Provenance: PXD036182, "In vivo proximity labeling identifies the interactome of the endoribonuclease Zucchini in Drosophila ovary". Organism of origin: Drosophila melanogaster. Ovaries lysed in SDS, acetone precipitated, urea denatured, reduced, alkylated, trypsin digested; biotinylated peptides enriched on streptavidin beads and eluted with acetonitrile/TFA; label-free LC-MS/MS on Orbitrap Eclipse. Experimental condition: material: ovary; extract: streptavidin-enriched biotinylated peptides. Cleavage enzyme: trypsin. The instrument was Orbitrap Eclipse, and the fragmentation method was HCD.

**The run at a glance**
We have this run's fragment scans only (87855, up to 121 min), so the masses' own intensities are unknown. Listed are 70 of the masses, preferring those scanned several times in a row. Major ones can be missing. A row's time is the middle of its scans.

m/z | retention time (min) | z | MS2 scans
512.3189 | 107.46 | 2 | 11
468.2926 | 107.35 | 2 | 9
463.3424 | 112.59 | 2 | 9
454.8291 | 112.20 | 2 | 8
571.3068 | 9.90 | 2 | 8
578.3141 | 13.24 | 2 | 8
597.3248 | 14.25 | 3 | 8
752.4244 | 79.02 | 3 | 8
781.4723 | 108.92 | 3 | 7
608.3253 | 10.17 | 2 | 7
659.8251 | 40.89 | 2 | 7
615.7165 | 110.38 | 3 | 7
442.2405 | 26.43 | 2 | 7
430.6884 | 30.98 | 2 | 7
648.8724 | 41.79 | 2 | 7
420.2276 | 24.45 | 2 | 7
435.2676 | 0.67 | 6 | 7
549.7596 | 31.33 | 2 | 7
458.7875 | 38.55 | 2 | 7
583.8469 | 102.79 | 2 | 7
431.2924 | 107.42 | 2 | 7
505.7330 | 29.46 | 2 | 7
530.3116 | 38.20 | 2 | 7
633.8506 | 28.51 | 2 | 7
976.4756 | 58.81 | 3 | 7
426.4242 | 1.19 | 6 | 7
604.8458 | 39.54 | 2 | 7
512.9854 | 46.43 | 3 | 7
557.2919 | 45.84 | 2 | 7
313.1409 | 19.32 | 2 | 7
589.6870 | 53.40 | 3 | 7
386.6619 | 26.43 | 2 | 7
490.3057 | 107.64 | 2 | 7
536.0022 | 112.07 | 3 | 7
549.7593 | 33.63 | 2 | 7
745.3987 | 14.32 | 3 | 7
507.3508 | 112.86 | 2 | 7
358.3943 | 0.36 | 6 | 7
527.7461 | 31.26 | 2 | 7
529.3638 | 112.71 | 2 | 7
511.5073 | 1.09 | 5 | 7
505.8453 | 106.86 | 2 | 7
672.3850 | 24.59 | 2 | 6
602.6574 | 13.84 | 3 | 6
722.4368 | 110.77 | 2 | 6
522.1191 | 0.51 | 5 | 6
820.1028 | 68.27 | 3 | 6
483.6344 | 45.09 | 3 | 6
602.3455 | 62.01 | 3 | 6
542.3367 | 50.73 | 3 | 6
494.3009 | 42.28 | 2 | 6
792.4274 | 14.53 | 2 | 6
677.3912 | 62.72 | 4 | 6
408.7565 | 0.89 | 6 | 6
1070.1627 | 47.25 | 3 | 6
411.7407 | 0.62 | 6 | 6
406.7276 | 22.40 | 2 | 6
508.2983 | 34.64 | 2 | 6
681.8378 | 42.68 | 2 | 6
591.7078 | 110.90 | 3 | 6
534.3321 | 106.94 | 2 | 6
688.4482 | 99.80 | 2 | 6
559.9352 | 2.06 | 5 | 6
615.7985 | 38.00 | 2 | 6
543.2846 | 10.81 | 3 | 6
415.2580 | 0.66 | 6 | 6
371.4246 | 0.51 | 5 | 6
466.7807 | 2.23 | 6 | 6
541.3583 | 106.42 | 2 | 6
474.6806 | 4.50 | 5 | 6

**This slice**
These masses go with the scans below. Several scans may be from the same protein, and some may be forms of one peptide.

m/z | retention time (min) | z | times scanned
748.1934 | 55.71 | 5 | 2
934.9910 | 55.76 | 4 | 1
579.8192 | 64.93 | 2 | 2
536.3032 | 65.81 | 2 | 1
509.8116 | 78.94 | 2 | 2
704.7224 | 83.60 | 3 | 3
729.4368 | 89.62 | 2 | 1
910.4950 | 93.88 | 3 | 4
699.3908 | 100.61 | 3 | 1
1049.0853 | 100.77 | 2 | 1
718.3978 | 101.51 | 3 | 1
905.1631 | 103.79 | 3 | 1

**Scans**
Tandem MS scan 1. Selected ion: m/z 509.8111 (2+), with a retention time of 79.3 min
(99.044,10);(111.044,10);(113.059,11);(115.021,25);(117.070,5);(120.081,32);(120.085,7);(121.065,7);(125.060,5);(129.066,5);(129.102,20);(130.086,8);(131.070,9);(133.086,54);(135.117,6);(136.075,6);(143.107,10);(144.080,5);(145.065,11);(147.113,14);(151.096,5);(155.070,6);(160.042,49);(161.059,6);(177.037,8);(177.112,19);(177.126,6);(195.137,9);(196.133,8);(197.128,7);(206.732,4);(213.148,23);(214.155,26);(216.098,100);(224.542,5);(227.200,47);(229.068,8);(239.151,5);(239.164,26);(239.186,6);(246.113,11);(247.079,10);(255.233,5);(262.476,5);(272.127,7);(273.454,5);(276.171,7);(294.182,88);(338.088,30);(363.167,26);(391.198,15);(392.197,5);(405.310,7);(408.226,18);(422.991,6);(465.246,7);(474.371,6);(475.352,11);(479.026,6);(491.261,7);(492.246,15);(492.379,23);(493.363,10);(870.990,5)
Ranked matches:
- QSFKRPKK (confidence 0.30)
Identified fragments: {"y_1": 147.113, "b_2": 216.098, "b_3": 363.167, "b_4": 491.261, "y_1-H2O": 129.102, "y_1-NH3": 130.086, "imm(F)": 120.081}

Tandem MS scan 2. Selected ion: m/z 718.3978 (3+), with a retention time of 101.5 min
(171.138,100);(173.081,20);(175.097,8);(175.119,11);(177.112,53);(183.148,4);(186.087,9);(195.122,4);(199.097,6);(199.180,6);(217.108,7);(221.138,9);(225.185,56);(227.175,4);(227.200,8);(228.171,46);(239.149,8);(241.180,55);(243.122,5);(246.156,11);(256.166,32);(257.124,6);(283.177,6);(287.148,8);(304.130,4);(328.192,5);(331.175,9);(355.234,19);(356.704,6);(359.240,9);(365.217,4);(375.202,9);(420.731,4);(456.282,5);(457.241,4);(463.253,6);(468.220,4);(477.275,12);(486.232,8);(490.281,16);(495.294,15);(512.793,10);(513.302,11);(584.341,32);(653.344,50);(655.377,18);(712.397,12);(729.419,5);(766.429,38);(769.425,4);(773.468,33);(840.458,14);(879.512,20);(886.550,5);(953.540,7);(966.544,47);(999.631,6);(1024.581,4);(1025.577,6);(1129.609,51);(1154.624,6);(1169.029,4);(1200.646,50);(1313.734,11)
Ranked matches:
- (cam)-VVVTGAAGQIAYSLLYMIAR (confidence 0.55)
Identified fragments: {"y_1": 175.119, "y_2": 246.156, "y_3": 359.240, "y_4": 490.281, "y_5": 653.344, "y_6": 766.429, "y_7": 879.512, "y_8": 966.544, "y_9": 1129.609, "y_10": 1200.646, "y_11": 1313.734, "b_2": 256.166, "b_3": 355.234, "b_4": 456.282, "b_5": 513.302, "b_6": 584.341, "b_7": 655.377, "b_8": 712.397, "b_9": 840.458, "b_10": 953.540, "b_11": 1024.581, "y_6-NH3++": 375.202, "b_5-H2O": 495.294, "a_2": 228.171, "internal GQ": 186.087, "internal LL-CO": 199.180, "internal LL": 227.175, "internal AGQ": 257.124}

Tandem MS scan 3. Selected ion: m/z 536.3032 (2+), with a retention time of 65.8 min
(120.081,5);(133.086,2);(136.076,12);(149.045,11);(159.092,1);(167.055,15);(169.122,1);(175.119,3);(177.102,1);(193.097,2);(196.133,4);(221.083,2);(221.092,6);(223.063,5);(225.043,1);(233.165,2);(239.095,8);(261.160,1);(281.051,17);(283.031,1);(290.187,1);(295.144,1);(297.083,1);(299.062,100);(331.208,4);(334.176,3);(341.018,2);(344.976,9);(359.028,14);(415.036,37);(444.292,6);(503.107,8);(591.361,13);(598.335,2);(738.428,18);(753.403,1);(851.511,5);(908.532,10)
Ranked matches:
- YGLFFLGVR (confidence 0.99)
Identified fragments: {"y_1": 175.119, "y_3": 331.208, "y_4": 444.292, "y_5": 591.361, "y_6": 738.428, "y_7": 851.511, "y_8": 908.532, "b_2": 221.092, "b_3": 334.176, "a_2": 193.097, "imm(F)": 120.081, "imm(Y)": 136.076}

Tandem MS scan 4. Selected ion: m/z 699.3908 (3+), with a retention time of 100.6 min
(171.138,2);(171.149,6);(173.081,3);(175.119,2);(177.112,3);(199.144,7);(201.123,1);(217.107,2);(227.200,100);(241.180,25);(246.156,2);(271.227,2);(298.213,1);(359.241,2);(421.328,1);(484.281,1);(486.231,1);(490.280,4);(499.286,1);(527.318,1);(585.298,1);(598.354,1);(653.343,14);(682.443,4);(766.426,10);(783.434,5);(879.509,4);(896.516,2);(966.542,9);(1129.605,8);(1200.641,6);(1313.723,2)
Ranked matches:
- VVVTGAAGQIAYSLLYMIAR (confidence 0.99)
Identified fragments: {"y_1": 175.119, "y_2": 246.156, "y_3": 359.241, "y_4": 490.280, "y_5": 653.343, "y_6": 766.426, "y_7": 879.509, "y_8": 966.542, "y_9": 1129.605, "y_10": 1200.641, "y_11": 1313.723, "b_2": 199.144, "b_3": 298.213, "b_6": 527.318, "b_7": 598.354, "b_9": 783.434, "b_10": 896.516, "a_2": 171.149}

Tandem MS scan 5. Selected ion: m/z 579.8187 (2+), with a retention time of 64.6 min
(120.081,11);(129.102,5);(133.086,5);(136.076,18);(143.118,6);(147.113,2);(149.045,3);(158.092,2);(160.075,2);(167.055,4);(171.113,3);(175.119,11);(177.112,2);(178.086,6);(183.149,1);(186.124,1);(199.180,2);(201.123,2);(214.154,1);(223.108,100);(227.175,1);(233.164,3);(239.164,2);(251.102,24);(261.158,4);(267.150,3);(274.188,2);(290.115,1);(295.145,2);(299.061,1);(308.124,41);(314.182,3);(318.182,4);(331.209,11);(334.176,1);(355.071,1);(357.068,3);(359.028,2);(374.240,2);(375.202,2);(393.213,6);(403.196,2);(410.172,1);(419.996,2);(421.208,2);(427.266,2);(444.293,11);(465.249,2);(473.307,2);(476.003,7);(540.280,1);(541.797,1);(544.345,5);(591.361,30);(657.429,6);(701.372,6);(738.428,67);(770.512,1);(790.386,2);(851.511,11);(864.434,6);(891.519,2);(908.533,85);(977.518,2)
Compared with scan 3, the neutral mass is about 87.03 Da heavier. Recurring here: scan 3's y_1, y_3, y_4, y_5, y_6, y_7 and y_8. Shifted by that mass: that scan's b_2 to 308.124 (b_3 here), b_3 to 421.208 (b_4 here).
Ranked matches:
- SYGLFFLGVR (confidence 0.99)
Identified fragments: {"y_1": 175.119, "y_2": 274.188, "y_3": 331.209, "y_4": 444.293, "y_5": 591.361, "y_6": 738.428, "y_7": 851.511, "y_8": 908.533, "b_2": 251.102, "b_3": 308.124, "b_4": 421.208, "y_1-NH3": 158.092, "y_3-NH3": 314.182, "y_4-NH3": 427.266, "b_3-H2O": 290.115, "b_4-H2O": 403.196, "a_2": 223.108, "a_4": 393.213, "internal GL-CO": 143.118, "internal GL": 171.113, "internal LF-CO": 233.164, "internal LF": 261.158, "internal FF-CO": 267.150, "internal FF": 295.145, "internal GLF": 318.182, "internal YGL": 334.176, "internal GLFF": 465.249, "imm(F)": 120.081, "imm(Y)": 136.076}

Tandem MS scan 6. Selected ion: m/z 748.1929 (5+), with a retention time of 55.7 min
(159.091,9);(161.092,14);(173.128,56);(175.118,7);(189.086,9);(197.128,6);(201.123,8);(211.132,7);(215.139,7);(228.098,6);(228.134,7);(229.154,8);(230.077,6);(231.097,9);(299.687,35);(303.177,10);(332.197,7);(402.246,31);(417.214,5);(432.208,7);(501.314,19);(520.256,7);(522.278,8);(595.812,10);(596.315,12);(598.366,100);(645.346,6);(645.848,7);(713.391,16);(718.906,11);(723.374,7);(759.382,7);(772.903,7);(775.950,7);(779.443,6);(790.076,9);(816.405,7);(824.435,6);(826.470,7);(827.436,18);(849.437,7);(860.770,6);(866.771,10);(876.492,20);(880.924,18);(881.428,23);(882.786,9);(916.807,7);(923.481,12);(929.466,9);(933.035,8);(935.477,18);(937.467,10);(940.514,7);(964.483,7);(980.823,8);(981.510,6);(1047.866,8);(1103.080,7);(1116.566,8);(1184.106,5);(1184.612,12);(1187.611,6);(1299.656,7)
Ranked matches:
- SIPGLTERFELFVAKKEIC(cam)NAYTELNDPVVQR (confidence 0.90)
Identified fragments: {"y_1": 175.118, "y_2": 303.177, "y_3": 402.246, "y_4": 501.314, "y_5": 598.366, "y_5++": 299.687, "y_6": 713.391, "y_7": 827.436, "y_8": 940.514, "b_2": 201.123, "a_2": 173.128, "internal PV": 197.128, "internal LT": 215.139, "internal LN": 228.134, "internal ND": 230.077, "internal TE": 231.097}

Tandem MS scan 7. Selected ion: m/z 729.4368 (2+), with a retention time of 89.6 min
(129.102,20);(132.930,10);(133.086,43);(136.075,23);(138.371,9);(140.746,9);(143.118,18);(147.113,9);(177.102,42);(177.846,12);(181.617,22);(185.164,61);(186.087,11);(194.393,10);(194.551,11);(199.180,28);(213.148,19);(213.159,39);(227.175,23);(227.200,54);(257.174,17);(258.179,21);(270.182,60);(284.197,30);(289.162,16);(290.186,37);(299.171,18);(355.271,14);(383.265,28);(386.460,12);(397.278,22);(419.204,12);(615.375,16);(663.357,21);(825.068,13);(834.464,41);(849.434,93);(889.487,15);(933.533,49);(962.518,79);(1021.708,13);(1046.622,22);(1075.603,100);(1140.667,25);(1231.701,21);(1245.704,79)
Ranked matches:
- IVGILLWNLFNR (confidence 0.99)
Identified fragments: {"y_2": 289.162, "y_5": 663.357, "y_6": 849.434, "y_7": 962.518, "y_8": 1075.603, "y_10": 1245.704, "b_2": 213.159, "b_3": 270.182, "b_4": 383.265, "y_3-NH3": 419.204, "a_2": 185.164, "a_4": 355.271, "internal IL-CO": 199.180, "internal IL": 227.175, "internal GIL": 284.197, "internal GILL": 397.278}

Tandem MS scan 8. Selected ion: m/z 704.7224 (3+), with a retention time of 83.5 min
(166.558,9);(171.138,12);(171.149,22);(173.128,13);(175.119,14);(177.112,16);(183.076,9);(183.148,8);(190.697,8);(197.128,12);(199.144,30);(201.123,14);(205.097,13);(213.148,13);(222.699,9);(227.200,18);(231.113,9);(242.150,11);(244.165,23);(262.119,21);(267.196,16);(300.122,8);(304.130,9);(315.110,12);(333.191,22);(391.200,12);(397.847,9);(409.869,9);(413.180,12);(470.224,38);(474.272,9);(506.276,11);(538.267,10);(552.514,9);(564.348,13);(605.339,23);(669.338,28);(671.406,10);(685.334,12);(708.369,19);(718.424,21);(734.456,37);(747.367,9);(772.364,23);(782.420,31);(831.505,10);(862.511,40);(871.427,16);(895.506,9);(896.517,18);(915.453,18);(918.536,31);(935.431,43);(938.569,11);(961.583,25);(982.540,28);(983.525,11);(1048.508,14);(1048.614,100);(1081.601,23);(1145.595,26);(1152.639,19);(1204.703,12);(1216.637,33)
Against scan 4, this peptide measures about 15.99 Da heavier. Shared peaks include that scan's b_2, b_10 and y_1. Shifted by that mass: scan 4's y_4 to 506.276, y_5 to 669.338, y_6 to 782.420, y_7 to 895.506, y_8 to 982.540.
Ranked matches:
- VVVTGAAGQIAYSLLYM(ox)IAR (confidence 0.90)
Identified fragments: {"y_1": 175.119, "y_4": 506.276, "y_5": 669.338, "y_6": 782.420, "y_7": 895.506, "y_8": 982.540, "y_9": 1145.595, "y_10": 1216.637, "b_2": 199.144, "b_10": 896.517, "y_5-CH4SO": 605.339, "y_6-CH4SO": 718.424, "y_7-CH4SO": 831.505, "y_8-CH4SO": 918.536, "y_9-CH4SO": 1081.601, "y_10-CH4SO": 1152.639, "a_2": 171.149}
Looks chimeric with: ITM(ox)LSQGVSMLYSFFM(ox)PK (3+), giving y_2 244.165, y_3 391.200, y_4 538.267, y_5 685.334, b_7 747.367, y_6 772.364, y_7 935.431, y_8 1048.508

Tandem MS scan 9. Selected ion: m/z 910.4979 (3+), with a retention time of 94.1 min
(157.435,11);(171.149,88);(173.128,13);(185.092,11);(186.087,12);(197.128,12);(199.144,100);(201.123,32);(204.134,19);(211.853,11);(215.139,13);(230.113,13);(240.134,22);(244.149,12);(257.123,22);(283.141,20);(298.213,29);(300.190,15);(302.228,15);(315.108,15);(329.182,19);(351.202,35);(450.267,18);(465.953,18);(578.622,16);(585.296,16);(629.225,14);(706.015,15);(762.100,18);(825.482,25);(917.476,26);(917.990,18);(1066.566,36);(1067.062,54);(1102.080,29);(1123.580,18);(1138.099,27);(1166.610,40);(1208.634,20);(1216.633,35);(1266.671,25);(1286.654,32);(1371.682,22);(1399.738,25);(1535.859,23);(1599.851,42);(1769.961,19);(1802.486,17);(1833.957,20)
Against scan 8, this peptide measures about 617.33 Da heavier. Shared peaks include that scan's b_2. Moved by the same mass: that scan's y_4 to 1123.580 (y_10 here), y_5 to 1286.654 (y_11 here), y_6 to 1399.738 (y_12 here), y_8 to 1599.851 (y_14 here), y_10 to 1833.957 (y_16 here).
Ranked matches:
- VVVTGAAGQIAYSLLYM(ox)IARGEVFGK (confidence 0.90)
Identified fragments: {"y_2": 204.134, "y_3": 351.202, "y_4": 450.267, "y_10": 1123.580, "y_11": 1286.654, "y_12": 1399.738, "y_14": 1599.851, "y_16": 1833.957, "y_16++": 917.476, "y_19++": 1066.566, "y_20++": 1102.080, "y_23++": 1216.633, "b_2": 199.144, "b_3": 298.213, "y_14-CH4SO": 1535.859, "y_16-CH4SO": 1769.961, "a_2": 171.149, "internal VT-CO": 173.128, "internal GQ": 186.087, "internal VT": 201.123, "internal TGA": 230.113, "internal AGQ": 257.123, "internal VVT": 300.190, "internal VTGA": 329.182, "y_19++ iso1": 1067.062}

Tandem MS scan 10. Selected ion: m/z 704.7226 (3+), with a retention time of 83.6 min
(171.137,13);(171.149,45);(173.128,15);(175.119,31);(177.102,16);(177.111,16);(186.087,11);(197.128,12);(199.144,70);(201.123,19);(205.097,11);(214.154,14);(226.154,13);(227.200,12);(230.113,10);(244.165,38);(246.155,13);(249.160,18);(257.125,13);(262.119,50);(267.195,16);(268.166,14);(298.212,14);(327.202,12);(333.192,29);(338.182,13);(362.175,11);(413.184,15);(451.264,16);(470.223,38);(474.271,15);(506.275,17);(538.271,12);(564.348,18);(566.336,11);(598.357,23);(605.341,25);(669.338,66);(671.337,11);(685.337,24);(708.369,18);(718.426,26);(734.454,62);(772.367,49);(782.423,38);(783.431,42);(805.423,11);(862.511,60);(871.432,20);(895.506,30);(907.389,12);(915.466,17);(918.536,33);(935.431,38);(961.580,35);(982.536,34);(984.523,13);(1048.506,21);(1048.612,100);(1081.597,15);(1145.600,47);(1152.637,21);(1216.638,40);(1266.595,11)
Same precursor as scan 8 and at about the same time. The peaks in common include that scan's y_1, y_4, y_5, y_6, y_7, y_8, y_9 and y_10.
Ranked matches:
- VVVTGAAGQIAYSLLYM(ox)IAR (confidence 0.99)
Identified fragments: {"y_1": 175.119, "y_2": 246.155, "y_4": 506.275, "y_5": 669.338, "y_6": 782.423, "y_7": 895.506, "y_8": 982.536, "y_9": 1145.600, "y_10": 1216.638, "b_2": 199.144, "b_3": 298.212, "b_7": 598.357, "b_9": 783.431, "y_5-CH4SO": 605.341, "y_6-CH4SO": 718.426, "y_8-CH4SO": 918.536, "y_9-CH4SO": 1081.597, "y_10-CH4SO": 1152.637, "a_2": 171.149, "internal TGA": 230.113, "internal AGQ": 257.125}
Looks chimeric with: GFGVSVQGIIIYR (2+), giving b_2 205.097, b_3 262.119, y_2 338.182, y_3 451.264, y_4 564.348, y_6 734.454, y_7 862.511, y_8 961.580, y_9 1048.612

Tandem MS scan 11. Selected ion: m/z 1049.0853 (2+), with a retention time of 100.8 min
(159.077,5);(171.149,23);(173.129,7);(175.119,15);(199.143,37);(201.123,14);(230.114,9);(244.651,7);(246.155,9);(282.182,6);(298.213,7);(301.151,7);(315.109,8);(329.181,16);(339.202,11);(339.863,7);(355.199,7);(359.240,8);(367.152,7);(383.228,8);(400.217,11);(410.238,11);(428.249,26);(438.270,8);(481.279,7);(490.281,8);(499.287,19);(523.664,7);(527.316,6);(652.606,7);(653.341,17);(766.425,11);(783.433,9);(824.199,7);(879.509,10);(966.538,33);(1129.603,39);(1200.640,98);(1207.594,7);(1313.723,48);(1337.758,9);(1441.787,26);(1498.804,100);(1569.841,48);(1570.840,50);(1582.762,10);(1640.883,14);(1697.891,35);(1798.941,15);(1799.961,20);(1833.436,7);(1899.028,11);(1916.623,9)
Ranked matches:
- VVVTGAAGQIAYSLLYMIAR isolated at M+1 (confidence 0.99)
Identified fragments: {"y_1": 175.119, "y_2": 246.155, "y_3": 359.240, "y_4": 490.281, "y_5": 653.341, "y_6": 766.425, "y_7": 879.509, "y_8": 966.538, "y_9": 1129.603, "y_10": 1200.640, "y_11": 1313.723, "y_12": 1441.787, "y_13": 1498.804, "y_14": 1569.841, "y_15": 1640.883, "y_16": 1697.891, "y_17": 1798.941, "b_2": 199.143, "b_3": 298.213, "b_6": 527.316, "b_9": 783.433, "b_5-H2O": 438.270, "a_2": 171.149, "internal TG": 159.077, "internal VT-CO": 173.129, "internal VT": 201.123, "internal TGA": 230.114, "internal TGAA": 301.151, "internal VTGA": 329.181, "y_14 iso1": 1570.840}

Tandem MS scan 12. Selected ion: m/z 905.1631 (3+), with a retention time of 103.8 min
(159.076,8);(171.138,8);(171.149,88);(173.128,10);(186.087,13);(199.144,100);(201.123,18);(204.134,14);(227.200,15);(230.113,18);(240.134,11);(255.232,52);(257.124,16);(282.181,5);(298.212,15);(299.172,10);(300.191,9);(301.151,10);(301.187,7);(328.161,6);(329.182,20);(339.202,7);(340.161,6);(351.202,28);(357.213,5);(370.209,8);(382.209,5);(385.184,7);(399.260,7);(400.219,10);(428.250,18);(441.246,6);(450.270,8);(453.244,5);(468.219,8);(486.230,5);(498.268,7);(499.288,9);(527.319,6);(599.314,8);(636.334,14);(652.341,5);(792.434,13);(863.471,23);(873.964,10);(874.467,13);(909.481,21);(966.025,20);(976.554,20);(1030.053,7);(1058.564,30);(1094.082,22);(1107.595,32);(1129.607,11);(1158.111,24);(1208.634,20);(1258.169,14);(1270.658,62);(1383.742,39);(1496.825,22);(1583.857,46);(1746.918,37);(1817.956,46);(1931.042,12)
Compared with scan 9, the neutral mass is about 16.00 Da lighter. The peaks in common include that scan's b_2, b_3, y_2, y_3 and y_4. Moved by the same mass: that scan's y_10 to 1107.595, y_11 to 1270.658, y_12 to 1383.742, y_14 to 1583.857, y_16 to 1817.956.
Ranked matches:
- VVVTGAAGQIAYSLLYMIARGEVFGK (confidence 0.99)
Identified fragments: {"y_2": 204.134, "y_3": 351.202, "y_4": 450.270, "y_6": 636.334, "y_7": 792.434, "y_8": 863.471, "y_9": 976.554, "y_10": 1107.595, "y_11": 1270.658, "y_12": 1383.742, "y_13": 1496.825, "y_14": 1583.857, "y_15": 1746.918, "y_15++": 873.964, "y_16": 1817.956, "y_16++": 909.481, "y_17": 1931.042, "y_17++": 966.025, "y_18++": 1030.053, "y_19++": 1058.564, "y_20++": 1094.082, "y_21++": 1129.607, "y_22++": 1158.111, "y_23++": 1208.634, "y_24++": 1258.169, "b_2": 199.144, "b_3": 298.212, "b_4": 399.260, "b_6": 527.319, "a_2": 171.149, "internal TG": 159.076, "internal VT-CO": 173.128, "internal GQ": 186.087, "internal VT": 201.123, "internal TGA": 230.113, "internal AGQ": 257.124, "internal VVT-H2O": 282.181, "internal GQI": 299.172, "internal VVT": 300.191, "internal TGAA": 301.151, "internal AAGQ": 328.161, "internal VTGA": 329.182, "internal VVTG": 357.213, "internal AGQI": 370.209, "y_15++ iso1": 874.467}

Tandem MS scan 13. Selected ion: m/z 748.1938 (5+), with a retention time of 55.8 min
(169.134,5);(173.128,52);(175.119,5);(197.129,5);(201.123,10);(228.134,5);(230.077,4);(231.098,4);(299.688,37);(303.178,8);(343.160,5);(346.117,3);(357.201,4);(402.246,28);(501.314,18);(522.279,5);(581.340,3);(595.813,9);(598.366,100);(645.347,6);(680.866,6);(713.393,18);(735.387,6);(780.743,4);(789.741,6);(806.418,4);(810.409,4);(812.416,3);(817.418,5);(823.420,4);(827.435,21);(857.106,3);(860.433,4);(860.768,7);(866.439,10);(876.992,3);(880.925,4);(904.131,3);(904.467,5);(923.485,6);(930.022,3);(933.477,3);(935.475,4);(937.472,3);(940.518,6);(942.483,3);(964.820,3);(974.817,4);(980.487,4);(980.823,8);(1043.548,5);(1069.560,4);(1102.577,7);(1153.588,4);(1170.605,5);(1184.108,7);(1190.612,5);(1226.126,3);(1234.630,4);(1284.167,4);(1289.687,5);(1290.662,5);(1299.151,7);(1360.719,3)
Same precursor as scan 6 and at about the same time. The peaks in common include that scan's y_2, y_3, y_4, y_5, y_5++, y_6, y_7 and y_8.
Ranked matches:
- SIPGLTERFELFVAKKEIC(cam)NAYTELNDPVVQR (confidence 0.90)
Identified fragments: {"y_1": 175.119, "y_2": 303.178, "y_3": 402.246, "y_4": 501.314, "y_5": 598.366, "y_5++": 299.688, "y_6": 713.393, "y_6++": 357.201, "y_7": 827.435, "y_8": 940.518, "y_9": 1069.560, "y_10": 1170.605, "b_2": 201.123, "b_22++": 1284.167, "y_5-NH3": 581.340, "y_7-NH3": 810.409, "y_8-NH3": 923.485, "y_10-NH3": 1153.588, "a_2": 173.128, "internal PV-CO": 169.134, "internal PV": 197.129, "internal LN": 228.134, "internal ND": 230.077, "internal TE": 231.098, "internal LND": 343.160, "internal C(cam)NA": 346.117}

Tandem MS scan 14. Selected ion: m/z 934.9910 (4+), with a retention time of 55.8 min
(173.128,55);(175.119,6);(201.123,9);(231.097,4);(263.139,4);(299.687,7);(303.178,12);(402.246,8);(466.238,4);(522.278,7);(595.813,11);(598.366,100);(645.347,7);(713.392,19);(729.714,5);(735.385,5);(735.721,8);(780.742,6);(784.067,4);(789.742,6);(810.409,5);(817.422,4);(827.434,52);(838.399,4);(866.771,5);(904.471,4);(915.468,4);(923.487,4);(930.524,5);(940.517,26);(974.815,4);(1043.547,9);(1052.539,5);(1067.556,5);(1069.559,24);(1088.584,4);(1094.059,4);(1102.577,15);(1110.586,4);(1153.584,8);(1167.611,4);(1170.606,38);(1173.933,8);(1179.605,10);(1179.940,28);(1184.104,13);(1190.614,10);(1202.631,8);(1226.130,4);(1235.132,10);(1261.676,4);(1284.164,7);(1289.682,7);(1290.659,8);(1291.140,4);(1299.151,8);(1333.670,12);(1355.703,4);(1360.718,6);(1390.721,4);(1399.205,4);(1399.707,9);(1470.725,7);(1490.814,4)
Same neutral mass as scan 13, in a different charge state and at about the same time. Shared peaks include that scan's y_3, y_5, y_5++, y_6, y_7, y_8, y_9 and y_10.
Ranked matches:
- SIPGLTERFELFVAKKEIC(cam)NAYTELNDPVVQR (confidence 0.90)
Identified fragments: {"y_1": 175.119, "y_2": 303.178, "y_3": 402.246, "y_5": 598.366, "y_5++": 299.687, "y_6": 713.392, "y_7": 827.434, "y_8": 940.517, "y_9": 1069.559, "y_10": 1170.606, "y_11": 1333.670, "y_30+++": 1179.605, "b_2": 201.123, "b_12": 1390.721, "b_21++": 1202.631, "b_22++": 1284.164, "b_24++": 1399.205, "y_7-NH3": 810.409, "y_8-NH3": 923.487, "y_9-NH3": 1052.539, "y_10-NH3": 1153.584, "a_2": 173.128, "internal TE": 231.097, "y_30+++ iso1": 1179.940, "b_24++ iso1": 1399.707}

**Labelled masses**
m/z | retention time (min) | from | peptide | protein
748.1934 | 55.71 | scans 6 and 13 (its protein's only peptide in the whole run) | SIPGLTERFELFVAKKEIC(cam)NAYTELNDPVVQR | Aats-lys-RC (rests on one peptide)
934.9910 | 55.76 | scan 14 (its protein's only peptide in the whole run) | SIPGLTERFELFVAKKEIC(cam)NAYTELNDPVVQR | Aats-lys-RC (rests on one peptide)
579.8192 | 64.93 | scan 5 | SYGLFFLGVR | Tom6
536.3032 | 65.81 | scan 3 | YGLFFLGVR | Tom6
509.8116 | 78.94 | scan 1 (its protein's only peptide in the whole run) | QSFKRPKK (only a guess) | Diacylglycerol kinase (A0A0B4K634), if the peptide is right (rests on one peptide)
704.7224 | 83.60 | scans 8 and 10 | VVVTGAAGQIAYSLLYM(ox)IAR | Mdh1
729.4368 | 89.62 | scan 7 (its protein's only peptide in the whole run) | IVGILLWNLFNR | AIF (rests on one peptide)
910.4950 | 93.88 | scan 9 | VVVTGAAGQIAYSLLYM(ox)IARGEVFGK | Mdh1
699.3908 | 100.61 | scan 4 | VVVTGAAGQIAYSLLYMIAR | Mdh1
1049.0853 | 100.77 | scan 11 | VVVTGAAGQIAYSLLYMIAR isolated at M+1 | Mdh1
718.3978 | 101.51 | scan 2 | (cam)-VVVTGAAGQIAYSLLYMIAR (uncertain) | Mdh1, if the peptide is right
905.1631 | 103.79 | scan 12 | VVVTGAAGQIAYSLLYMIARGEVFGK | Mdh1

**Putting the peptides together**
- Scans 3 and 5: 2 peptides of GEO13367p1 (Tom6, Q6IGW6). These scans cover residues 26-35 of its 52 residues.
- Scans 4, 8, 9, 10, 11 and 12: 2 peptides of Malate dehydrogenase (Mdh1, Q8MQS7). These scans cover residues 7-32 of its 337 residues. Scan 2 may belong here too.